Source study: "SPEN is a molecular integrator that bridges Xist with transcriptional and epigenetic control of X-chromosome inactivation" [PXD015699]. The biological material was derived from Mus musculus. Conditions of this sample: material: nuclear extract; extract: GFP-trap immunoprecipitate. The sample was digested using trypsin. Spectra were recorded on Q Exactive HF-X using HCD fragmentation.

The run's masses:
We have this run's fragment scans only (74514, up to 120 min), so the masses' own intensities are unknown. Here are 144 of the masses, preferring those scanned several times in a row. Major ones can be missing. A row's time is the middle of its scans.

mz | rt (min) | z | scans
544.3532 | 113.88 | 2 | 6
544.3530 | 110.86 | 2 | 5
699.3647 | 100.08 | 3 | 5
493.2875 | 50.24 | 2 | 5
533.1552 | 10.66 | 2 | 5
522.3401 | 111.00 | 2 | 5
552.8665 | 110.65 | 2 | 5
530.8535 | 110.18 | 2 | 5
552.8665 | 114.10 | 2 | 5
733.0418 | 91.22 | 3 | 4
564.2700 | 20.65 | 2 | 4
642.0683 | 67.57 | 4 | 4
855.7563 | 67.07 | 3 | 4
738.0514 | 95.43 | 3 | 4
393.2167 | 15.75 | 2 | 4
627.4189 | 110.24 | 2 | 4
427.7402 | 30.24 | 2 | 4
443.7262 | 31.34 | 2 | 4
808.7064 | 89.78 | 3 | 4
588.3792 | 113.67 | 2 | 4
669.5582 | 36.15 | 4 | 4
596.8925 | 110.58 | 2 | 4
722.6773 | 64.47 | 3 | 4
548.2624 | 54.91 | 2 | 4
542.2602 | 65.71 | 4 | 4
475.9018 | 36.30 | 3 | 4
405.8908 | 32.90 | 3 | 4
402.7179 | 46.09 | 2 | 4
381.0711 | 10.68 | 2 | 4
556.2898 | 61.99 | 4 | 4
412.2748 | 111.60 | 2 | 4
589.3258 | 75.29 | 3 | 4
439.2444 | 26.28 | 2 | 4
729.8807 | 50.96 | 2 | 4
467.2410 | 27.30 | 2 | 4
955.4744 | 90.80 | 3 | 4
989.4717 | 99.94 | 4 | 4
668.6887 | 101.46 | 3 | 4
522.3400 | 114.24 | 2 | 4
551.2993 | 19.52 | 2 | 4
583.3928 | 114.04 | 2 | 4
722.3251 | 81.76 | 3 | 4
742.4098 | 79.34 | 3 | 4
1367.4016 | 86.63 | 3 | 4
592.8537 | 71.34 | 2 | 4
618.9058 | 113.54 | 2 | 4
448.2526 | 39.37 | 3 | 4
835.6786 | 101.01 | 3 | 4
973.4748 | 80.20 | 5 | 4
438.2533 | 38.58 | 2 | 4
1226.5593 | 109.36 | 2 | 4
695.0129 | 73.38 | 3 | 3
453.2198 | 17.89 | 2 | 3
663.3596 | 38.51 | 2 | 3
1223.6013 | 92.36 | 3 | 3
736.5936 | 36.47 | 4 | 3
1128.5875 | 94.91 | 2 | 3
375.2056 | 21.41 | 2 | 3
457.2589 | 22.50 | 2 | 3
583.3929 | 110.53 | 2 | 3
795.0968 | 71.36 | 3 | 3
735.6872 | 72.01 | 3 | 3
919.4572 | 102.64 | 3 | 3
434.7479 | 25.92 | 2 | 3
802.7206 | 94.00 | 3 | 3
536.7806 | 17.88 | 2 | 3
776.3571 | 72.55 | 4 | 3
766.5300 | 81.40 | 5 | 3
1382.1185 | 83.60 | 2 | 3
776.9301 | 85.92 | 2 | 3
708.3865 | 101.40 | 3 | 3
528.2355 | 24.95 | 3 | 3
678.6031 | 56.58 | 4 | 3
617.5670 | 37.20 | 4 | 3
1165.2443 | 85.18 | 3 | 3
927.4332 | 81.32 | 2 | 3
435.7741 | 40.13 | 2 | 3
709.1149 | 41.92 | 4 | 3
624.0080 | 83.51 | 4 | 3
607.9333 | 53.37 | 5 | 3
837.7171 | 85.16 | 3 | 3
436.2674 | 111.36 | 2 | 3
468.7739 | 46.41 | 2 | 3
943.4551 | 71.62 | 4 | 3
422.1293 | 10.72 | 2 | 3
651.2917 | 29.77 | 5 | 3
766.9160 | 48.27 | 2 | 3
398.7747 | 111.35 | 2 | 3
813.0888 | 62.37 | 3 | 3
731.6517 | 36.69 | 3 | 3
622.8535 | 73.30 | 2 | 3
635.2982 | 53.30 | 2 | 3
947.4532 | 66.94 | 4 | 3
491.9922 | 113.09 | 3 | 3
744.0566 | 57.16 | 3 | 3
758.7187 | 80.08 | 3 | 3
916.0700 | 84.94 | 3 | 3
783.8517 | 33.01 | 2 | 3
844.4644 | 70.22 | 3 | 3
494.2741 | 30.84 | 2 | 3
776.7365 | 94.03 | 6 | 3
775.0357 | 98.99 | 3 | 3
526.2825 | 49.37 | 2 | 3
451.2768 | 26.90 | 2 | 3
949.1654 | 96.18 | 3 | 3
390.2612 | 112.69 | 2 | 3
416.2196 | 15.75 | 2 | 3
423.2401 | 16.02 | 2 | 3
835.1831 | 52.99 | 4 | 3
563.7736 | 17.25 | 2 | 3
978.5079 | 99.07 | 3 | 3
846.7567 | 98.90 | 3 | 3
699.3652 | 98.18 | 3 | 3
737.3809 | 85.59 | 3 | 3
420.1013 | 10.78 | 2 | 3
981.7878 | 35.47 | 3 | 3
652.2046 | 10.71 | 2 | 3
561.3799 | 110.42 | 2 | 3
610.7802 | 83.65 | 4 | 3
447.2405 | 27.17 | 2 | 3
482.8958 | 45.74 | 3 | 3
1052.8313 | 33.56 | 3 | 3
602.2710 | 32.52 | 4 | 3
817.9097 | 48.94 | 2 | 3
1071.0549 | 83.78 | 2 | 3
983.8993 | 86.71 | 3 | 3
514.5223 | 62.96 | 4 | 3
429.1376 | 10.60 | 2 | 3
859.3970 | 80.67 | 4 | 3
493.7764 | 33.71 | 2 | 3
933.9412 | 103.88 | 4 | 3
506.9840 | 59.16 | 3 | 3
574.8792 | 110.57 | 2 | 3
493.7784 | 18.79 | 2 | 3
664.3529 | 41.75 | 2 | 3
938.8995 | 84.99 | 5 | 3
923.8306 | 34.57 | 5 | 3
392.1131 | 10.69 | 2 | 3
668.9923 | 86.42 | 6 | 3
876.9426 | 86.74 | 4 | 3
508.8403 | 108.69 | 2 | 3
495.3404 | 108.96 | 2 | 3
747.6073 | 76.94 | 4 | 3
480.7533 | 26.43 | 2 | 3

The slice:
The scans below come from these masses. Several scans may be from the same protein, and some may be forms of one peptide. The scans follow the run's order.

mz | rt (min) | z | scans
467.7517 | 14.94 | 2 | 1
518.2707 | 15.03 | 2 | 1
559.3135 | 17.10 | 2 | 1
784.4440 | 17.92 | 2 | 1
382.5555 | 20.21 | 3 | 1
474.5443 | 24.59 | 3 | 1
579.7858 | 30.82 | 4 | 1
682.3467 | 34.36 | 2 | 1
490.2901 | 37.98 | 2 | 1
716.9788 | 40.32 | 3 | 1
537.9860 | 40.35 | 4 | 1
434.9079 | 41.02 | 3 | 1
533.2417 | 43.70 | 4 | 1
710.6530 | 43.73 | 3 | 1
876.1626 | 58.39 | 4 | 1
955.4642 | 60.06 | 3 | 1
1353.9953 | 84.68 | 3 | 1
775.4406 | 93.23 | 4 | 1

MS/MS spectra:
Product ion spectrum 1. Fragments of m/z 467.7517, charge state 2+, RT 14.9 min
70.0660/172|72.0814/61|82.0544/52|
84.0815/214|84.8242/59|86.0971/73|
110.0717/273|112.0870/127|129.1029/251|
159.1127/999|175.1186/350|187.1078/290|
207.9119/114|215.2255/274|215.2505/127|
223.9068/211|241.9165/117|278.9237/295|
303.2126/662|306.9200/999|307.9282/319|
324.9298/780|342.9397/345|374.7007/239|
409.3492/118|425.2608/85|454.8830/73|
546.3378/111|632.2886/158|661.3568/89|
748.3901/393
Proposed peptide: SVSDKDKR
Match confidence: secure
From: E3 ubiquitin-protein ligase RBBP6 (Rbbp6, P97868)
Fragment assignments:
70.0660/172 [none]|72.0814/61 [imm(V)]|82.0544/52 [none]|
84.0815/214 [imm(K-NH3)]|84.8242/59 [none]|86.0971/73 [none]|
110.0717/273 [none]|112.0870/127 [imm(R-NH3)]|129.1029/251 [none]|
159.1127/999 [a2]|175.1186/350 [y1]|187.1078/290 [b2]|
207.9119/114 [none]|215.2255/274 [none]|215.2505/127 [none]|
223.9068/211 [none]|241.9165/117 [none]|278.9237/295 [none]|
303.2126/662 [y2]|306.9200/999 [none]|307.9282/319 [none]|
324.9298/780 [none]|342.9397/345 [none]|374.7007/239 [y6++]|
409.3492/118 [none]|425.2608/85 [none]|454.8830/73 [none]|
546.3378/111 [y4]|632.2886/158 [b6]|661.3568/89 [y5]|
748.3901/393 [y6]

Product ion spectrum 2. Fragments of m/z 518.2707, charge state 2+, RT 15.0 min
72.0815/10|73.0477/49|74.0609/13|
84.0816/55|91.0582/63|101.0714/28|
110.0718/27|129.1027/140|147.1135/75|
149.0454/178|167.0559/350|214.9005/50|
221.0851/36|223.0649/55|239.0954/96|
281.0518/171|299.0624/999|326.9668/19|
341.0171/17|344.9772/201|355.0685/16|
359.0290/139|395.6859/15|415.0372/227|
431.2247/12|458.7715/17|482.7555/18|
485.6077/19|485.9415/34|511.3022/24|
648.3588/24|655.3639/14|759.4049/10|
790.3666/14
Proposed peptide: ASTQHHQVK
Match confidence: probable
From: Guanine nucleotide-binding protein-like 3-like protein (Gnl3l, Q6PGG6)
Fragment assignments:
72.0815/10 [imm(V)]|73.0477/49 [none]|74.0609/13 [imm(T)]|
84.0816/55 [imm(K-NH3)]|91.0582/63 [none]|101.0714/28 [imm(Q)]|
110.0718/27 [imm(H)]|129.1027/140 [y1-H2O]|147.1135/75 [y1]|
149.0454/178 [none]|167.0559/350 [none]|214.9005/50 [none]|
221.0851/36 [none]|223.0649/55 [none]|239.0954/96 [none]|
281.0518/171 [none]|299.0624/999 [none]|326.9668/19 [none]|
341.0171/17 [none]|344.9772/201 [none]|355.0685/16 [none]|
359.0290/139 [none]|395.6859/15 [b7++]|415.0372/227 [none]|
431.2247/12 [none]|458.7715/17 [none]|482.7555/18 [y8++]|
485.6077/19 [none]|485.9415/34 [none]|511.3022/24 [y4]|
648.3588/24 [y5]|655.3639/14 [none]|759.4049/10 [none]|
790.3666/14 [b7]

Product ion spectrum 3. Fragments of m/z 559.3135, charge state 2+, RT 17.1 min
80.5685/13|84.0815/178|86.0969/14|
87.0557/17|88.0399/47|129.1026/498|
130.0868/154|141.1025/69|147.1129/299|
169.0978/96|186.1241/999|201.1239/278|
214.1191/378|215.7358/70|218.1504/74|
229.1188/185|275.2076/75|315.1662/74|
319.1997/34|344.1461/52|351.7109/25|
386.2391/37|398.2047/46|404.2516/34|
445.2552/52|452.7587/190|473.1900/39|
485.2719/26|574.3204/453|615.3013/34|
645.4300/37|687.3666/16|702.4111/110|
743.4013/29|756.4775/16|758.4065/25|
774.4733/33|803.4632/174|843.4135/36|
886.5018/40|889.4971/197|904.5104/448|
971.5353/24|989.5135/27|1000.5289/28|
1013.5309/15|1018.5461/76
Proposed peptide: NVTTKPSATAK
Match confidence: secure
From: E3 ubiquitin-protein ligase RBBP6 (Rbbp6, P97868)
Fragment assignments:
80.5685/13 [none]|84.0815/178 [imm(K-NH3)]|86.0969/14 [none]|
87.0557/17 [a1]|88.0399/47 [none]|129.1026/498 [y1-H2O]|
130.0868/154 [y1-NH3]|141.1025/69 [none]|147.1129/299 [y1]|
169.0978/96 [none]|186.1241/999 [a2]|201.1239/278 [y2-NH3]|
214.1191/378 [b2]|215.7358/70 [none]|218.1504/74 [y2]|
229.1188/185 [none]|275.2076/75 [none]|315.1662/74 [b3]|
319.1997/34 [y3]|344.1461/52 [none]|351.7109/25 [y7++]|
386.2391/37 [none]|398.2047/46 [b4-H2O]|404.2516/34 [none]|
445.2552/52 [none]|452.7587/190 [y9++]|473.1900/39 [none]|
485.2719/26 [none]|574.3204/453 [y6]|615.3013/34 [none]|
645.4300/37 [none]|687.3666/16 [none]|702.4111/110 [y7]|
743.4013/29 [none]|756.4775/16 [none]|758.4065/25 [none]|
774.4733/33 [none]|803.4632/174 [y8]|843.4135/36 [none]|
886.5018/40 [y9-H2O]|889.4971/197 [none]|904.5104/448 [y9]|
971.5353/24 [none]|989.5135/27 [none]|1000.5289/28 [none]|
1013.5309/15 [none]|1018.5461/76 [none]

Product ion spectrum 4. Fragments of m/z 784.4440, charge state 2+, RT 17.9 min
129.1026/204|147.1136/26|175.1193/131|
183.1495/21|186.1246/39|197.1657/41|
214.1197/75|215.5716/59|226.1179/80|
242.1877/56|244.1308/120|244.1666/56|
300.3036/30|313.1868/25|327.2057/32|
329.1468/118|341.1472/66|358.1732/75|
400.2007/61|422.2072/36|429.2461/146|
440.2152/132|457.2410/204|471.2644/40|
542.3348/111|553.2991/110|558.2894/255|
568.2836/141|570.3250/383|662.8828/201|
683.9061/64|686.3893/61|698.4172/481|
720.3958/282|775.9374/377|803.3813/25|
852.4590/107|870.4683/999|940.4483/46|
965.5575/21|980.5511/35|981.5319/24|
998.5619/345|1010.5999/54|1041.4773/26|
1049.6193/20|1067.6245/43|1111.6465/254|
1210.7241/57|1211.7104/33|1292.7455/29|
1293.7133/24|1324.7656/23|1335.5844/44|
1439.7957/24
Proposed peptide: KDNVLKPSKGPQEK
Match confidence: secure
From: E3 ubiquitin-protein ligase RBBP6 (Rbbp6, P97868)
Fragment assignments:
129.1026/204 [y1-H2O]|147.1136/26 [y1]|175.1193/131 [none]|
183.1495/21 [none]|186.1246/39 [internal KG]|197.1657/41 [none]|
214.1197/75 [internal NV]|215.5716/59 [none]|226.1179/80 [b2-H2O]|
242.1877/56 [internal LK]|244.1308/120 [b2]|244.1666/56 [none]|
300.3036/30 [none]|313.1868/25 [internal KPS]|327.2057/32 [internal NVL]|
329.1468/118 [internal DNV]|341.1472/66 [b3-NH3]|358.1732/75 [b3]|
400.2007/61 [none]|422.2072/36 [none]|429.2461/146 [a4]|
440.2152/132 [b4-NH3]|457.2410/204 [b4]|471.2644/40 [none]|
542.3348/111 [a5]|553.2991/110 [b5-NH3]|558.2894/255 [y5]|
568.2836/141 [none]|570.3250/383 [b5]|662.8828/201 [y12++]|
683.9061/64 [none]|686.3893/61 [y6]|698.4172/481 [b6]|
720.3958/282 [y13++]|775.9374/377 [precursor-NH3++]|803.3813/25 [none]|
852.4590/107 [y8-H2O]|870.4683/999 [y8]|940.4483/46 [none]|
965.5575/21 [none]|980.5511/35 [y9-H2O]|981.5319/24 [y9-NH3]|
998.5619/345 [y9]|1010.5999/54 [b9]|1041.4773/26 [none]|
1049.6193/20 [b10-H2O]|1067.6245/43 [b10]|1111.6465/254 [y10]|
1210.7241/57 [y11]|1211.7104/33 [none]|1292.7455/29 [b12]|
1293.7133/24 [none]|1324.7656/23 [y12]|1335.5844/44 [none]|
1439.7957/24 [y13]

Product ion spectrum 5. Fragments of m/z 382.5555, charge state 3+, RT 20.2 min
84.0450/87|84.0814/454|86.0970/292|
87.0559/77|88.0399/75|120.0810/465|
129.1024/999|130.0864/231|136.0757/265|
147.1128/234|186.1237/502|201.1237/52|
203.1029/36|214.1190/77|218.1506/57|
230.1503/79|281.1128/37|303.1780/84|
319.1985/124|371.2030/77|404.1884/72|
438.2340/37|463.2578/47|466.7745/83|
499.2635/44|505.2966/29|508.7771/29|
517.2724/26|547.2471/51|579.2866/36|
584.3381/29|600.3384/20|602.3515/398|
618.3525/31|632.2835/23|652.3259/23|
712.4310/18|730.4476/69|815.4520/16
Proposed peptide: NVTTKPSVTAK
Match confidence: secure
From: a variant or close relative of E3 ubiquitin-protein ligase RBBP6 (Rbbp6, P97868)
Fragment assignments:
84.0450/87 [none]|84.0814/454 [imm(K-NH3)]|86.0970/292 [none]|
87.0559/77 [a1]|88.0399/75 [none]|120.0810/465 [none]|
129.1024/999 [y1-H2O]|130.0864/231 [y1-NH3]|136.0757/265 [none]|
147.1128/234 [y1]|186.1237/502 [a2]|201.1237/52 [y2-NH3]|
203.1029/36 [none]|214.1190/77 [b2]|218.1506/57 [y2]|
230.1503/79 [none]|281.1128/37 [none]|303.1780/84 [none]|
319.1985/124 [y3]|371.2030/77 [none]|404.1884/72 [none]|
438.2340/37 [none]|463.2578/47 [none]|466.7745/83 [y9++]|
499.2635/44 [none]|505.2966/29 [y5]|508.7771/29 [none]|
517.2724/26 [none]|547.2471/51 [none]|579.2866/36 [none]|
584.3381/29 [y6-H2O]|600.3384/20 [none]|602.3515/398 [y6]|
618.3525/31 [none]|632.2835/23 [none]|652.3259/23 [none]|
712.4310/18 [y7-H2O]|730.4476/69 [y7]|815.4520/16 [none]

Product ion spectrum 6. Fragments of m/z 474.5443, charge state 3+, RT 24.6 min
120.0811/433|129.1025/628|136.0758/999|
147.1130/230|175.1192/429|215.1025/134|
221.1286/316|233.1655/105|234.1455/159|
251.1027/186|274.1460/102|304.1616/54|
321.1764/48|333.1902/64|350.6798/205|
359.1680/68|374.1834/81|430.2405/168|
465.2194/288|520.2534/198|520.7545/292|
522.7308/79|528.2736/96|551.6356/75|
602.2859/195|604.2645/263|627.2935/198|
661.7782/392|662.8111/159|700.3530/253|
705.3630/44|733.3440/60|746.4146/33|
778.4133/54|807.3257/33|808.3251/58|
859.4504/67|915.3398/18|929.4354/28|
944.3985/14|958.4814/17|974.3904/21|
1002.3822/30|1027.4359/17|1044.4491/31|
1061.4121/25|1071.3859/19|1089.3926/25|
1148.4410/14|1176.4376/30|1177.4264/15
Proposed peptide: VDYDSRDYSSSK
Match confidence: secure
From: E3 ubiquitin-protein ligase RBBP6 (Rbbp6, P97868)
Fragment assignments:
120.0811/433 [none]|129.1025/628 [y1-H2O]|136.0758/999 [imm(Y)]|
147.1130/230 [y1]|175.1192/429 [none]|215.1025/134 [b2]|
221.1286/316 [none]|233.1655/105 [none]|234.1455/159 [y2]|
251.1027/186 [none]|274.1460/102 [none]|304.1616/54 [none]|
321.1764/48 [y3]|333.1902/64 [none]|350.6798/205 [none]|
359.1680/68 [internal DSR]|374.1834/81 [none]|430.2405/168 [none]|
465.2194/288 [y8++]|520.2534/198 [none]|520.7545/292 [none]|
522.7308/79 [y9++]|528.2736/96 [none]|551.6356/75 [none]|
602.2859/195 [none]|604.2645/263 [y10++]|627.2935/198 [none]|
661.7782/392 [y11++]|662.8111/159 [none]|700.3530/253 [none]|
705.3630/44 [none]|733.3440/60 [none]|746.4146/33 [none]|
778.4133/54 [none]|807.3257/33 [none]|808.3251/58 [none]|
859.4504/67 [none]|915.3398/18 [none]|929.4354/28 [y8]|
944.3985/14 [none]|958.4814/17 [none]|974.3904/21 [none]|
1002.3822/30 [none]|1027.4359/17 [y9-NH3]|1044.4491/31 [y9]|
1061.4121/25 [none]|1071.3859/19 [none]|1089.3926/25 [none]|
1148.4410/14 [none]|1176.4376/30 [none]|1177.4264/15 [none]

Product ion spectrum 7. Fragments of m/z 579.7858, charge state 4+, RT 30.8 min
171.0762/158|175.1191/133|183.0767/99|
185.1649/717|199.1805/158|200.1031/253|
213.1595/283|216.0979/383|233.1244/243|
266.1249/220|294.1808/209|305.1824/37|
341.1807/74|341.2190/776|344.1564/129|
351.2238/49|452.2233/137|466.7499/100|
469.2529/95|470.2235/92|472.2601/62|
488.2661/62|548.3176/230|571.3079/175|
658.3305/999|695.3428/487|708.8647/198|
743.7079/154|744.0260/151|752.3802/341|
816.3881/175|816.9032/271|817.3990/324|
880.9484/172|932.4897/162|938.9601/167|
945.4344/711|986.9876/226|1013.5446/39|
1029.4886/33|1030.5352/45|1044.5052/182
Proposed peptide: SGAQPDKESTVDRLSEQGHFK
Match confidence: secure
From: E3 ubiquitin-protein ligase RBBP6 (Rbbp6, P97868)
Fragment assignments:
171.0762/158 [none]|175.1191/133 [none]|183.0767/99 [none]|
185.1649/717 [none]|199.1805/158 [none]|200.1031/253 [none]|
213.1595/283 [none]|216.0979/383 [b3]|233.1244/243 [none]|
266.1249/220 [none]|294.1808/209 [y2]|305.1824/37 [none]|
341.1807/74 [internal PDK]|341.2190/776 [none]|344.1564/129 [b4]|
351.2238/49 [none]|452.2233/137 [none]|466.7499/100 [none]|
469.2529/95 [none]|470.2235/92 [internal PDKE]|472.2601/62 [none]|
488.2661/62 [y4]|548.3176/230 [none]|571.3079/175 [none]|
658.3305/999 [none]|695.3428/487 [none]|708.8647/198 [y12++]|
743.7079/154 [y20+++]|744.0260/151 [none]|752.3802/341 [y13++]|
816.3881/175 [none]|816.9032/271 [y14++]|817.3990/324 [y14++ M+1]|
880.9484/172 [y15++]|932.4897/162 [none]|938.9601/167 [none]|
945.4344/711 [none]|986.9876/226 [y17++]|1013.5446/39 [none]|
1029.4886/33 [none]|1030.5352/45 [none]|1044.5052/182 [none]
Looks chimeric with: IVEQDTMPPK (2+, m/z 579.30): b2 213.1595, y3 341.2190, y4 472.2601, y7 816.3881, y8 945.4344, y9 1044.5052

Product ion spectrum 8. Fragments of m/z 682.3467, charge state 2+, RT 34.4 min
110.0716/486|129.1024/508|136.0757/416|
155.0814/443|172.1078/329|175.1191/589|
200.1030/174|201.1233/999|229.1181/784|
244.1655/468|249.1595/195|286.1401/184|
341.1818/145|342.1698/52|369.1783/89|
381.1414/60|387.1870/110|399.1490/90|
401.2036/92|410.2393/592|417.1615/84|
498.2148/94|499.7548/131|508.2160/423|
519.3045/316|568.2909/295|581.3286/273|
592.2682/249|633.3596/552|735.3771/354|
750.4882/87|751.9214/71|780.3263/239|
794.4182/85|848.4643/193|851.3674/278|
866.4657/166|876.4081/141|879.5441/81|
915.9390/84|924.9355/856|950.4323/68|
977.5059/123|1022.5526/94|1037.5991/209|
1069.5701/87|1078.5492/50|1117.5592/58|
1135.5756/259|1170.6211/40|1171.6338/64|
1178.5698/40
Proposed peptide: VEGTEIVKPS[Phospho]PK
Match confidence: secure
From: E3 ubiquitin-protein ligase RBBP6 (Rbbp6, P97868)
Fragment assignments:
110.0716/486 [none]|129.1024/508 [y1-H2O]|136.0757/416 [none]|
155.0814/443 [none]|172.1078/329 [none]|175.1191/589 [none]|
200.1030/174 [none]|201.1233/999 [a2]|229.1181/784 [b2]|
244.1655/468 [y2]|249.1595/195 [none]|286.1401/184 [b3]|
341.1818/145 [none]|342.1698/52 [none]|369.1783/89 [b4-H2O]|
381.1414/60 [none]|387.1870/110 [b4]|399.1490/90 [none]|
401.2036/92 [internal GTEI]|410.2393/592 [y4-H3PO4]|417.1615/84 [internal EGTE]|
498.2148/94 [b5-H2O]|499.7548/131 [none]|508.2160/423 [y4]|
519.3045/316 [y10-H3PO4++]|568.2909/295 [y10++]|581.3286/273 [none]|
592.2682/249 [none]|633.3596/552 [precursor-H3PO4++]|735.3771/354 [y6]|
750.4882/87 [y7-H3PO4]|751.9214/71 [none]|780.3263/239 [none]|
794.4182/85 [none]|848.4643/193 [y7]|851.3674/278 [none]|
866.4657/166 [none]|876.4081/141 [none]|879.5441/81 [none]|
915.9390/84 [none]|924.9355/856 [none]|950.4323/68 [none]|
977.5059/123 [y8]|1022.5526/94 [b10-H3PO4]|1037.5991/209 [y10-H3PO4]|
1069.5701/87 [none]|1078.5492/50 [y9]|1117.5592/58 [y10-H2O]|
1135.5756/259 [y10]|1170.6211/40 [none]|1171.6338/64 [none]|
1178.5698/40 [none]

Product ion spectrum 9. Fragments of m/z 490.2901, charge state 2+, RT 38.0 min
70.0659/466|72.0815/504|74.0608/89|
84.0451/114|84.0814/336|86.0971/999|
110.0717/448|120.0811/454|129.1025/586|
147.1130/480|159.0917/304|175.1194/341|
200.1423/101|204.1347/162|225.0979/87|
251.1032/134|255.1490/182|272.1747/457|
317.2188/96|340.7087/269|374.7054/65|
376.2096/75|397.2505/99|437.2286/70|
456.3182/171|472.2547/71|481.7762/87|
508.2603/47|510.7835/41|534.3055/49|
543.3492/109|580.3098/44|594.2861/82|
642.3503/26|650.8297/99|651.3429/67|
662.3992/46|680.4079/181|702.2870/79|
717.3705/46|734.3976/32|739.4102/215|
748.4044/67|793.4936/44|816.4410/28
Proposed peptide: WLHSPLVK
Match confidence: secure
From: Guanine nucleotide-binding protein-like 3-like protein (Gnl3l, Q6PGG6)
Fragment assignments:
70.0659/466 [imm(P)]|72.0815/504 [imm(V)]|74.0608/89 [none]|
84.0451/114 [none]|84.0814/336 [imm(K-NH3)]|86.0971/999 [imm(L/I)]|
110.0717/448 [imm(H)]|120.0811/454 [none]|129.1025/586 [y1-H2O]|
147.1130/480 [y1]|159.0917/304 [imm(W)]|175.1194/341 [none]|
200.1423/101 [none]|204.1347/162 [none]|225.0979/87 [internal HS]|
251.1032/134 [none]|255.1490/182 [none]|272.1747/457 [none]|
317.2188/96 [none]|340.7087/269 [y6++]|374.7054/65 [none]|
376.2096/75 [none]|397.2505/99 [y7++]|437.2286/70 [b3]|
456.3182/171 [y4]|472.2547/71 [none]|481.7762/87 [precursor-NH3++]|
508.2603/47 [none]|510.7835/41 [none]|534.3055/49 [none]|
543.3492/109 [y5]|580.3098/44 [none]|594.2861/82 [none]|
642.3503/26 [none]|650.8297/99 [none]|651.3429/67 [none]|
662.3992/46 [y6-H2O]|680.4079/181 [y6]|702.2870/79 [none]|
717.3705/46 [none]|734.3976/32 [b6]|739.4102/215 [none]|
748.4044/67 [none]|793.4936/44 [y7]|816.4410/28 [none]

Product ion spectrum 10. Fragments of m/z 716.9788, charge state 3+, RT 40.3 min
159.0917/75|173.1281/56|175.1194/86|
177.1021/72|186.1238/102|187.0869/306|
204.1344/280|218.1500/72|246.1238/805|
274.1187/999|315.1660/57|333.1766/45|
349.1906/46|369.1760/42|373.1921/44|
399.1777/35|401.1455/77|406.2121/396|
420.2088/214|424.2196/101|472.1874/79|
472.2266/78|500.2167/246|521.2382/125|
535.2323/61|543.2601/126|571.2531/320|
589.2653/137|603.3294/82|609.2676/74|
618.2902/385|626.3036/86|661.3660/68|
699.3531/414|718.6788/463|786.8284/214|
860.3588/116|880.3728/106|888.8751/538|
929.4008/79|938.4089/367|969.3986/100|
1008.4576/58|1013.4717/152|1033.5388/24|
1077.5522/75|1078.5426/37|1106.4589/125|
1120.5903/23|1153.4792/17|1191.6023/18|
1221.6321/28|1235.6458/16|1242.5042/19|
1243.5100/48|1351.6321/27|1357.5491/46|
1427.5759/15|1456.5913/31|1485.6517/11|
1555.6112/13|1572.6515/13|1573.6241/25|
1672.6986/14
Proposed peptide: SWVGFSGGQHHTVCMDSEGK
Match confidence: secure
From: Regulator of chromosome condensation (Rcc1, Q8VE37)
Fragment assignments:
159.0917/75 [imm(W)]|173.1281/56 [none]|175.1194/86 [none]|
177.1021/72 [none]|186.1238/102 [y2-H2O]|187.0869/306 [none]|
204.1344/280 [y2]|218.1500/72 [none]|246.1238/805 [a2]|
274.1187/999 [b2]|315.1660/57 [y3-H2O]|333.1766/45 [y3]|
349.1906/46 [none]|369.1760/42 [none]|373.1921/44 [none]|
399.1777/35 [none]|401.1455/77 [none]|406.2121/396 [none]|
420.2088/214 [y4]|424.2196/101 [none]|472.1874/79 [none]|
472.2266/78 [none]|500.2167/246 [none]|521.2382/125 [none]|
535.2323/61 [y5]|543.2601/126 [none]|571.2531/320 [none]|
589.2653/137 [none]|603.3294/82 [none]|609.2676/74 [none]|
618.2902/385 [none]|626.3036/86 [none]|661.3660/68 [none]|
699.3531/414 [none]|718.6788/463 [none]|786.8284/214 [y15++]|
860.3588/116 [y16++]|880.3728/106 [none]|888.8751/538 [y17++]|
929.4008/79 [y18-H2O++]|938.4089/367 [y18++]|969.3986/100 [y9]|
1008.4576/58 [none]|1013.4717/152 [none]|1033.5388/24 [none]|
1077.5522/75 [none]|1078.5426/37 [none]|1106.4589/125 [y10]|
1120.5903/23 [none]|1153.4792/17 [none]|1191.6023/18 [none]|
1221.6321/28 [none]|1235.6458/16 [none]|1242.5042/19 [none]|
1243.5100/48 [y11]|1351.6321/27 [none]|1357.5491/46 [none]|
1427.5759/15 [none]|1456.5913/31 [none]|1485.6517/11 [none]|
1555.6112/13 [y15-NH3]|1572.6515/13 [y15]|1573.6241/25 [none]|
1672.6986/14 [none]

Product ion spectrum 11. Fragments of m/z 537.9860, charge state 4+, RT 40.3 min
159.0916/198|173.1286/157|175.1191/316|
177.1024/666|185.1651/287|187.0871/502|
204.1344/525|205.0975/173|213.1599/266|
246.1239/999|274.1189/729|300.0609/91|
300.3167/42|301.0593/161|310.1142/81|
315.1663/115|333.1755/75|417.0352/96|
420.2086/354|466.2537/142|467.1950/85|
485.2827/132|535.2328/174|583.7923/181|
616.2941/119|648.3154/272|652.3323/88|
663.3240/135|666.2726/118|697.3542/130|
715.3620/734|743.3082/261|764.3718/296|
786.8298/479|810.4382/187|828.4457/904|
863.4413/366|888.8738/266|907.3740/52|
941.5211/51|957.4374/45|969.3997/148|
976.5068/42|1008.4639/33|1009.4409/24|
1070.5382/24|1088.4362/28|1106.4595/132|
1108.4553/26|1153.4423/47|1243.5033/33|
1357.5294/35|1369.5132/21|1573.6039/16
The same neutral mass as scan 10, in a different charge state and at about the same time. Recurring here: that scan's y3, y4, y5, y9, y10, y11, y15++ and y17++.
Proposed peptide: SWVGFSGGQHHTVCMDSEGK
Match confidence: secure
From: Regulator of chromosome condensation (Rcc1, Q8VE37)
Fragment assignments:
159.0916/198 [imm(W)]|173.1286/157 [none]|175.1191/316 [none]|
177.1024/666 [none]|185.1651/287 [none]|187.0871/502 [none]|
204.1344/525 [y2]|205.0975/173 [none]|213.1599/266 [none]|
246.1239/999 [a2]|274.1189/729 [b2]|300.0609/91 [none]|
300.3167/42 [none]|301.0593/161 [none]|310.1142/81 [none]|
315.1663/115 [y3-H2O]|333.1755/75 [y3]|417.0352/96 [none]|
420.2086/354 [y4]|466.2537/142 [none]|467.1950/85 [none]|
485.2827/132 [none]|535.2328/174 [y5]|583.7923/181 [none]|
616.2941/119 [none]|648.3154/272 [none]|652.3323/88 [none]|
663.3240/135 [none]|666.2726/118 [y6]|697.3542/130 [none]|
715.3620/734 [none]|743.3082/261 [y14++]|764.3718/296 [none]|
786.8298/479 [y15++]|810.4382/187 [none]|828.4457/904 [none]|
863.4413/366 [none]|888.8738/266 [y17++]|907.3740/52 [none]|
941.5211/51 [none]|957.4374/45 [none]|969.3997/148 [y9]|
976.5068/42 [none]|1008.4639/33 [none]|1009.4409/24 [none]|
1070.5382/24 [none]|1088.4362/28 [y10-H2O]|1106.4595/132 [y10]|
1108.4553/26 [none]|1153.4423/47 [none]|1243.5033/33 [y11]|
1357.5294/35 [none]|1369.5132/21 [none]|1573.6039/16 [none]

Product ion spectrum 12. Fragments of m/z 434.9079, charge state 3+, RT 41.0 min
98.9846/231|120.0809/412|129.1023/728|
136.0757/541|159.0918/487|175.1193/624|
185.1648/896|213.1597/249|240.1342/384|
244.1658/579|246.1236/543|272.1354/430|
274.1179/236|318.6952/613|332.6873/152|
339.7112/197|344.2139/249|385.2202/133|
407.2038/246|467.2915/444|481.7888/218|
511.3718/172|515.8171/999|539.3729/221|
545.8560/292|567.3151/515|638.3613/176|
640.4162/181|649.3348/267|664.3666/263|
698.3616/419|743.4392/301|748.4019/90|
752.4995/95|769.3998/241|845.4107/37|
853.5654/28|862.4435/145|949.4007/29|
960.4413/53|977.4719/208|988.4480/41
Proposed peptide: VLLDNVENKMK
Match confidence: probable
From: Ubiquitin carboxyl-terminal hydrolase 7 (Usp7, Q6A4J8)
Fragment assignments:
98.9846/231 [none]|120.0809/412 [none]|129.1023/728 [y1-H2O]|
136.0757/541 [none]|159.0918/487 [none]|175.1193/624 [none]|
185.1648/896 [a2]|213.1597/249 [b2]|240.1342/384 [none]|
244.1658/579 [none]|246.1236/543 [none]|272.1354/430 [none]|
274.1179/236 [none]|318.6952/613 [none]|332.6873/152 [none]|
339.7112/197 [none]|344.2139/249 [none]|385.2202/133 [none]|
407.2038/246 [none]|467.2915/444 [none]|481.7888/218 [none]|
511.3718/172 [none]|515.8171/999 [none]|539.3729/221 [none]|
545.8560/292 [none]|567.3151/515 [none]|638.3613/176 [none]|
640.4162/181 [none]|649.3348/267 [y5]|664.3666/263 [none]|
698.3616/419 [none]|743.4392/301 [none]|748.4019/90 [y6]|
752.4995/95 [none]|769.3998/241 [none]|845.4107/37 [y7-NH3]|
853.5654/28 [none]|862.4435/145 [y7]|949.4007/29 [none]|
960.4413/53 [y8-NH3]|977.4719/208 [y8]|988.4480/41 [none]

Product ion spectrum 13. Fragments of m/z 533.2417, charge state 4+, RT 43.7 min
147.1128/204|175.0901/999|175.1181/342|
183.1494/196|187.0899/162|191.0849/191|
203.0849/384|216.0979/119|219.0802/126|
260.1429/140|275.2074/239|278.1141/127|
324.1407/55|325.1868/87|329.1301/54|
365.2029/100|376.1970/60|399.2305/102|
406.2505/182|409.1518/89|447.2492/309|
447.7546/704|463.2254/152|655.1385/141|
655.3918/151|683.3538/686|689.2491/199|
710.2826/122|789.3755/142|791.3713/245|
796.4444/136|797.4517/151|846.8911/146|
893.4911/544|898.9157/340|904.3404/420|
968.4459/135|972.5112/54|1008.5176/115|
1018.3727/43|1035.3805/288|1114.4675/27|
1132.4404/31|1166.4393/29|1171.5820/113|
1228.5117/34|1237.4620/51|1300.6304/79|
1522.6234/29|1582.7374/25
Proposed peptide: AMMSQSGHEYDPINYMKK
Match confidence: secure
From: E3 ubiquitin-protein ligase RBBP6 (Rbbp6, P97868)
Fragment assignments:
147.1128/204 [y1]|175.0901/999 [a2]|175.1181/342 [none]|
183.1494/196 [none]|187.0899/162 [none]|191.0849/191 [internal MS-CO]|
203.0849/384 [b2]|216.0979/119 [internal SQ]|219.0802/126 [internal MS]|
260.1429/140 [internal MK]|275.2074/239 [y2]|278.1141/127 [internal NY]|
324.1407/55 [none]|325.1868/87 [internal PIN]|329.1301/54 [none]|
365.2029/100 [none]|376.1970/60 [none]|399.2305/102 [none]|
406.2505/182 [y3]|409.1518/89 [internal NYM]|447.2492/309 [y7++]|
447.7546/704 [none]|463.2254/152 [none]|655.1385/141 [none]|
655.3918/151 [none]|683.3538/686 [y5]|689.2491/199 [none]|
710.2826/122 [none]|789.3755/142 [none]|791.3713/245 [y13++]|
796.4444/136 [y6]|797.4517/151 [none]|846.8911/146 [y14-NH3++]|
893.4911/544 [y7]|898.9157/340 [y15++]|904.3404/420 [none]|
968.4459/135 [none]|972.5112/54 [none]|1008.5176/115 [y8]|
1018.3727/43 [none]|1035.3805/288 [none]|1114.4675/27 [none]|
1132.4404/31 [none]|1166.4393/29 [none]|1171.5820/113 [y9]|
1228.5117/34 [none]|1237.4620/51 [b11]|1300.6304/79 [y10]|
1522.6234/29 [none]|1582.7374/25 [none]

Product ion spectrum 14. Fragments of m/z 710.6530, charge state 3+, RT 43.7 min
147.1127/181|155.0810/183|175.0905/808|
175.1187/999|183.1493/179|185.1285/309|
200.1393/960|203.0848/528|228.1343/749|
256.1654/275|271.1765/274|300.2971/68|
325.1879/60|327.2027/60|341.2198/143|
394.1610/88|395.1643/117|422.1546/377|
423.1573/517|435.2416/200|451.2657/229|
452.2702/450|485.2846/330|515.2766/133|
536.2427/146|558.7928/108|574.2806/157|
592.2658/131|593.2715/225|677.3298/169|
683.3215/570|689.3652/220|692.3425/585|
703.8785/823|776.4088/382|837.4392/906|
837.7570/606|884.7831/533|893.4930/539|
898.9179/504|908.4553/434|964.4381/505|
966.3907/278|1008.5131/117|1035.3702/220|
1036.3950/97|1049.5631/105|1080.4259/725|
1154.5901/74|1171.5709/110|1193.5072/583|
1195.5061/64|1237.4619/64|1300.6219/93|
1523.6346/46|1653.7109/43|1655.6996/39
The same neutral mass as scan 13, at another charge and at about the same time. The peaks in common include that scan's b2, b11, y1, y7, y8, y9, y10 and y15++.
Proposed peptide: AMMSQSGHEYDPINYMKK
Match confidence: probable
From: E3 ubiquitin-protein ligase RBBP6 (Rbbp6, P97868)
Fragment assignments:
147.1127/181 [y1]|155.0810/183 [none]|175.0905/808 [a2]|
175.1187/999 [none]|183.1493/179 [none]|185.1285/309 [none]|
200.1393/960 [none]|203.0848/528 [b2]|228.1343/749 [none]|
256.1654/275 [none]|271.1765/274 [none]|300.2971/68 [none]|
325.1879/60 [none]|327.2027/60 [none]|341.2198/143 [none]|
394.1610/88 [none]|395.1643/117 [none]|422.1546/377 [none]|
423.1573/517 [none]|435.2416/200 [none]|451.2657/229 [none]|
452.2702/450 [none]|485.2846/330 [none]|515.2766/133 [none]|
536.2427/146 [none]|558.7928/108 [none]|574.2806/157 [none]|
592.2658/131 [none]|593.2715/225 [none]|677.3298/169 [none]|
683.3215/570 [none]|689.3652/220 [none]|692.3425/585 [none]|
703.8785/823 [none]|776.4088/382 [none]|837.4392/906 [none]|
837.7570/606 [none]|884.7831/533 [none]|893.4930/539 [y7]|
898.9179/504 [y15++]|908.4553/434 [none]|964.4381/505 [y16++]|
966.3907/278 [none]|1008.5131/117 [y8]|1035.3702/220 [none]|
1036.3950/97 [none]|1049.5631/105 [none]|1080.4259/725 [none]|
1154.5901/74 [none]|1171.5709/110 [y9]|1193.5072/583 [none]|
1195.5061/64 [none]|1237.4619/64 [b11]|1300.6219/93 [y10]|
1523.6346/46 [none]|1653.7109/43 [none]|1655.6996/39 [none]
Looks chimeric with: NIINEEDADTMR (2+, m/z 710.82): y1 175.1187, b2 228.1343, b3 341.2198, y5 593.2715, y9 1080.4259, y10 1193.5072

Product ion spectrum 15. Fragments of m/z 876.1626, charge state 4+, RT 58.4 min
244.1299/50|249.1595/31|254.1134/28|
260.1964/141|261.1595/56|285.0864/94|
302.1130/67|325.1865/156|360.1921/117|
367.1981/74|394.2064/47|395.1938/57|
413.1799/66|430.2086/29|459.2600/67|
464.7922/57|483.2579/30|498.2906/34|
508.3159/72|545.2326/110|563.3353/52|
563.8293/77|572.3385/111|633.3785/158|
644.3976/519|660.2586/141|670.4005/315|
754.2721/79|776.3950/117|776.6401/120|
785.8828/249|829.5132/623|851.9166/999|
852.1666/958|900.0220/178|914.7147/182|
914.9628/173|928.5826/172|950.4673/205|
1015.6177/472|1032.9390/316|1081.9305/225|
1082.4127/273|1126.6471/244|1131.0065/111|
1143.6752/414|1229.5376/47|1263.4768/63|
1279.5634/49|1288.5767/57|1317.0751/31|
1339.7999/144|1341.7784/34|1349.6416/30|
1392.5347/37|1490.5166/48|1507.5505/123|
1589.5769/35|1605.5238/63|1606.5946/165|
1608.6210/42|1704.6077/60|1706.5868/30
Proposed peptide: WDKDDFES[Phospho]EEEDVKTTQPVQSVGKPSSIIK
Match confidence: probable
From: a variant or close relative of E3 ubiquitin-protein ligase RBBP6 (Rbbp6, P97868)
Fragment assignments:
244.1299/50 [internal DK]|249.1595/31 [none]|254.1134/28 [none]|
260.1964/141 [y2]|261.1595/56 [none]|285.0864/94 [none]|
302.1130/67 [b2]|325.1865/156 [internal QPV]|360.1921/117 [none]|
367.1981/74 [none]|394.2064/47 [none]|395.1938/57 [none]|
413.1799/66 [b3-NH3]|430.2086/29 [b3]|459.2600/67 [none]|
464.7922/57 [y9++]|483.2579/30 [none]|498.2906/34 [internal PSSII]|
508.3159/72 [y10++]|545.2326/110 [b4]|563.3353/52 [y11-H2O++]|
563.8293/77 [y11-NH3++]|572.3385/111 [y11++]|633.3785/158 [none]|
644.3976/519 [y6]|660.2586/141 [b5]|670.4005/315 [y13++]|
754.2721/79 [b12-H3PO4++]|776.3950/117 [none]|776.6401/120 [none]|
785.8828/249 [none]|829.5132/623 [y8]|851.9166/999 [none]|
852.1666/958 [none]|900.0220/178 [none]|914.7147/182 [none]|
914.9628/173 [none]|928.5826/172 [y9]|950.4673/205 [none]|
1015.6177/472 [y10]|1032.9390/316 [b17-H3PO4++]|1081.9305/225 [b17++]|
1082.4127/273 [none]|1126.6471/244 [y11-NH3]|1131.0065/111 [b19-H3PO4++]|
1143.6752/414 [y11]|1229.5376/47 [none]|1263.4768/63 [b10-H3PO4]|
1279.5634/49 [none]|1288.5767/57 [none]|1317.0751/31 [none]|
1339.7999/144 [y13]|1341.7784/34 [none]|1349.6416/30 [none]|
1392.5347/37 [b11-H3PO4]|1490.5166/48 [b11]|1507.5505/123 [b12-H3PO4]|
1589.5769/35 [none]|1605.5238/63 [b12]|1606.5946/165 [b13-H3PO4]|
1608.6210/42 [none]|1704.6077/60 [b13]|1706.5868/30 [none]

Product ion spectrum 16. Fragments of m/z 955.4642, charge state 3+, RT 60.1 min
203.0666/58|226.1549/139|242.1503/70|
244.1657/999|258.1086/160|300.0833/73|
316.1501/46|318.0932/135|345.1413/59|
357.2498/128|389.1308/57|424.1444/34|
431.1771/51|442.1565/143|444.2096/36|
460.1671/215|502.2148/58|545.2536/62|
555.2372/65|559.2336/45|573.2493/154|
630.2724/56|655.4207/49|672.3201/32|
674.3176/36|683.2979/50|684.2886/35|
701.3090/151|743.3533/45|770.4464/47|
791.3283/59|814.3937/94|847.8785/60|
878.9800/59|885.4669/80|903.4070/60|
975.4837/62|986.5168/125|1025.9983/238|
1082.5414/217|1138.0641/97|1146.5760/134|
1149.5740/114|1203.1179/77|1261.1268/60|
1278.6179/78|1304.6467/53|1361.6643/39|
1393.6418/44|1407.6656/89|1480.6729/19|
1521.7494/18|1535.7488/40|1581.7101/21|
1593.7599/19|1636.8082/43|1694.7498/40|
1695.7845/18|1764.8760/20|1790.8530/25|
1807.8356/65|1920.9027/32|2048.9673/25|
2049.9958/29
Proposed peptide: AADSDLQITNAQTKEEYTDDNALIPK
Match confidence: secure
From: E3 ubiquitin-protein ligase RBBP6 (Rbbp6, P97868)
Fragment assignments:
203.0666/58 [internal DS]|226.1549/139 [y2-H2O]|242.1503/70 [internal LQ]|
244.1657/999 [y2]|258.1086/160 [b3]|300.0833/73 [internal DSD-H2O]|
316.1501/46 [internal SDL]|318.0932/135 [internal DSD]|345.1413/59 [b4]|
357.2498/128 [y3]|389.1308/57 [internal ADSD]|424.1444/34 [none]|
431.1771/51 [internal DSDL]|442.1565/143 [b5-H2O]|444.2096/36 [internal SDLQ]|
460.1671/215 [b5]|502.2148/58 [none]|545.2536/62 [a6]|
555.2372/65 [b6-H2O]|559.2336/45 [none]|573.2493/154 [b6]|
630.2724/56 [none]|655.4207/49 [y6]|672.3201/32 [none]|
674.3176/36 [none]|683.2979/50 [b7-H2O]|684.2886/35 [b7-NH3]|
701.3090/151 [b7]|743.3533/45 [none]|770.4464/47 [y7]|
791.3283/59 [none]|814.3937/94 [b8]|847.8785/60 [none]|
878.9800/59 [none]|885.4669/80 [y8]|903.4070/60 [none]|
975.4837/62 [y17++]|986.5168/125 [y9]|1025.9983/238 [y18++]|
1082.5414/217 [y19++]|1138.0641/97 [y20-NH3++]|1146.5760/134 [y20++]|
1149.5740/114 [y10]|1203.1179/77 [y21++]|1261.1268/60 [none]|
1278.6179/78 [y11]|1304.6467/53 [none]|1361.6643/39 [y24++]|
1393.6418/44 [none]|1407.6656/89 [y12]|1480.6729/19 [none]|
1521.7494/18 [none]|1535.7488/40 [y13]|1581.7101/21 [none]|
1593.7599/19 [none]|1636.8082/43 [y14]|1694.7498/40 [none]|
1695.7845/18 [none]|1764.8760/20 [y15]|1790.8530/25 [none]|
1807.8356/65 [none]|1920.9027/32 [none]|2048.9673/25 [none]|
2049.9958/29 [none]

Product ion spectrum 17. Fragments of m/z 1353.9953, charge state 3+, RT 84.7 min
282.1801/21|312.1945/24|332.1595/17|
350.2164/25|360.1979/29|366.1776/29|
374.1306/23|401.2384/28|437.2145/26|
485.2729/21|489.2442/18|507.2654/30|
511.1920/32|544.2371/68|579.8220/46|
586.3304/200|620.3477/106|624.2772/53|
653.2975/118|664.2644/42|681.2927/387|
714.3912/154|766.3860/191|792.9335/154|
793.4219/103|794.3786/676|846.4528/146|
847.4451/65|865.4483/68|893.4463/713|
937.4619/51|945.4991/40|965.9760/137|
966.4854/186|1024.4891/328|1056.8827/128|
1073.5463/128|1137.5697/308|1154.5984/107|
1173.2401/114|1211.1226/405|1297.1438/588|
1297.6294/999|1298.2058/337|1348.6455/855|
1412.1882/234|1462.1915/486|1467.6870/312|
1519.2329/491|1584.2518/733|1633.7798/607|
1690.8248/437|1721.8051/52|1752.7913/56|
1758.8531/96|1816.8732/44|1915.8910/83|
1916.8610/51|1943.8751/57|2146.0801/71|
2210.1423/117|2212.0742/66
Proposed peptide: VASGNDHLVMLTNDGDLYTLGCGEQGQLGRVPELFANR
Match confidence: secure
From: Regulator of chromosome condensation (Rcc1, Q8VE37)
Fragment assignments:
282.1801/21 [none]|312.1945/24 [none]|332.1595/17 [none]|
350.2164/25 [internal HLV]|360.1979/29 [y3]|366.1776/29 [internal DHL]|
374.1306/23 [internal SGND]|401.2384/28 [none]|437.2145/26 [none]|
485.2729/21 [none]|489.2442/18 [none]|507.2654/30 [y4]|
511.1920/32 [none]|544.2371/68 [b6]|579.8220/46 [y10++]|
586.3304/200 [none]|620.3477/106 [y5]|624.2772/53 [none]|
653.2975/118 [a7]|664.2644/42 [b7-NH3]|681.2927/387 [b7]|
714.3912/154 [none]|766.3860/191 [a8]|792.9335/154 [y14++]|
793.4219/103 [none]|794.3786/676 [b8]|846.4528/146 [y7]|
847.4451/65 [none]|865.4483/68 [a9]|893.4463/713 [b9]|
937.4619/51 [y17++]|945.4991/40 [y8]|965.9760/137 [y18++]|
966.4854/186 [y18++ M+1]|1024.4891/328 [b10]|1056.8827/128 [none]|
1073.5463/128 [none]|1137.5697/308 [b11]|1154.5984/107 [y21++]|
1173.2401/114 [none]|1211.1226/405 [y22++]|1297.1438/588 [y24++]|
1297.6294/999 [none]|1298.2058/337 [none]|1348.6455/855 [none]|
1412.1882/234 [none]|1462.1915/486 [y27++]|1467.6870/312 [b14]|
1519.2329/491 [none]|1584.2518/733 [y29++]|1633.7798/607 [y30++]|
1690.8248/437 [none]|1721.8051/52 [none]|1752.7913/56 [b17]|
1758.8531/96 [y32++]|1816.8732/44 [none]|1915.8910/83 [b18]|
1916.8610/51 [none]|1943.8751/57 [none]|2146.0801/71 [none]|
2210.1423/117 [none]|2212.0742/66 [none]

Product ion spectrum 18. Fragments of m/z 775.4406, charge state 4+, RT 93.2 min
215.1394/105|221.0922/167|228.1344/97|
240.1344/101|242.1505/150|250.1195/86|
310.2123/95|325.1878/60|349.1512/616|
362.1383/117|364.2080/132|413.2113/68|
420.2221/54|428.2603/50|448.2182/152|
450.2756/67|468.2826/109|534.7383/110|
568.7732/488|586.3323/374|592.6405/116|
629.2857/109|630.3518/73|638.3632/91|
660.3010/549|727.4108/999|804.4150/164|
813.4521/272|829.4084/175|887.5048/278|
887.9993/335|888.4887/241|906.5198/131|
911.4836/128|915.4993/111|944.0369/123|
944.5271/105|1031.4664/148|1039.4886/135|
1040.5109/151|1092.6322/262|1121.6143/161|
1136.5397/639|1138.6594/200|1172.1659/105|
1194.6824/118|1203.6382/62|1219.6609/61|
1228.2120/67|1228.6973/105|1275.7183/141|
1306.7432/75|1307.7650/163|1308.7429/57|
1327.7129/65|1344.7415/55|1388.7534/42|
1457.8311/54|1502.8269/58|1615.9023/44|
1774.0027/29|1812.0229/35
Proposed peptide: GYQVPVLGTPSLLGQSLLHGQLIPTTGPVR
Match confidence: probable
From: E3 ubiquitin-protein ligase RBBP6 (Rbbp6, P97868)
Fragment assignments:
215.1394/105 [none]|221.0922/167 [b2]|228.1344/97 [none]|
240.1344/101 [none]|242.1505/150 [none]|250.1195/86 [none]|
310.2123/95 [internal PVL]|325.1878/60 [internal QVP]|349.1512/616 [b3]|
362.1383/117 [none]|364.2080/132 [y7++]|413.2113/68 [none]|
420.2221/54 [a4]|428.2603/50 [y4]|448.2182/152 [b4]|
450.2756/67 [none]|468.2826/109 [y9-H2O++]|534.7383/110 [none]|
568.7732/488 [none]|586.3323/374 [none]|592.6405/116 [none]|
629.2857/109 [none]|630.3518/73 [y6]|638.3632/91 [y12++]|
660.3010/549 [none]|727.4108/999 [y7]|804.4150/164 [none]|
813.4521/272 [none]|829.4084/175 [none]|887.5048/278 [y17++]|
887.9993/335 [y17++ M+1]|888.4887/241 [none]|906.5198/131 [none]|
911.4836/128 [none]|915.4993/111 [b9]|944.0369/123 [y18++]|
944.5271/105 [none]|1031.4664/148 [none]|1039.4886/135 [none]|
1040.5109/151 [none]|1092.6322/262 [y21++]|1121.6143/161 [none]|
1136.5397/639 [none]|1138.6594/200 [y11]|1172.1659/105 [none]|
1194.6824/118 [none]|1203.6382/62 [none]|1219.6609/61 [none]|
1228.2120/67 [y24++]|1228.6973/105 [none]|1275.7183/141 [y12]|
1306.7432/75 [none]|1307.7650/163 [none]|1308.7429/57 [none]|
1327.7129/65 [none]|1344.7415/55 [none]|1388.7534/42 [none]|
1457.8311/54 [none]|1502.8269/58 [none]|1615.9023/44 [none]|
1774.0027/29 [y17]|1812.0229/35 [none]

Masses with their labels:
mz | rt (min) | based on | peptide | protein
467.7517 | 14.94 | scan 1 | SVSDKDKR | Rbbp6
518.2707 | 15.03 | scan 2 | ASTQHHQVK | Gnl3l
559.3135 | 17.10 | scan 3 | NVTTKPSATAK | Rbbp6
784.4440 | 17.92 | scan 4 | KDNVLKPSKGPQEK | Rbbp6
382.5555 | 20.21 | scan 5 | NVTTKPSVTAK | a variant or close relative of Rbbp6
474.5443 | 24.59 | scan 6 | VDYDSRDYSSSK | Rbbp6
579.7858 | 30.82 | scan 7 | SGAQPDKESTVDRLSEQGHFK | Rbbp6
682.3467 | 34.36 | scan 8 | VEGTEIVKPS[Phospho]PK | Rbbp6
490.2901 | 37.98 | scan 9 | WLHSPLVK | Gnl3l
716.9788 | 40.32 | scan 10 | SWVGFSGGQHHTVCMDSEGK | Rcc1
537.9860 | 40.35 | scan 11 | SWVGFSGGQHHTVCMDSEGK | Rcc1
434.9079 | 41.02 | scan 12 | VLLDNVENKMK | Usp7
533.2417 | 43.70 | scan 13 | AMMSQSGHEYDPINYMKK | Rbbp6
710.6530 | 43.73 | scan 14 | AMMSQSGHEYDPINYMKK | Rbbp6
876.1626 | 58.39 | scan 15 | WDKDDFES[Phospho]EEEDVKTTQPVQSVGKPSSIIK | a variant or close relative of Rbbp6
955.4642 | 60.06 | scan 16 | AADSDLQITNAQTKEEYTDDNALIPK | Rbbp6
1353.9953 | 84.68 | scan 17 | VASGNDHLVMLTNDGDLYTLGCGEQGQLGRVPELFANR | Rcc1
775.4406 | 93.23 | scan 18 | GYQVPVLGTPSLLGQSLLHGQLIPTTGPVR | Rbbp6

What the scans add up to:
- Scans 1, 3, 4, 5, 6, 7, 8, 13, 14, 15, 16 and 18: 11 peptides of E3 ubiquitin-protein ligase RBBP6 (Rbbp6, P97868) or of its close relatives.
- Scans 2 and 9: 2 peptides of Guanine nucleotide-binding protein-like 3-like protein (Gnl3l, Q6PGG6). These scans cover residues 194-202 and 456-463 of its 577 residues.
- Scans 10, 11 and 17: 2 peptides of Regulator of chromosome condensation (Rcc1, Q8VE37). These scans cover residues 177-214 and 295-314 of its 421 residues.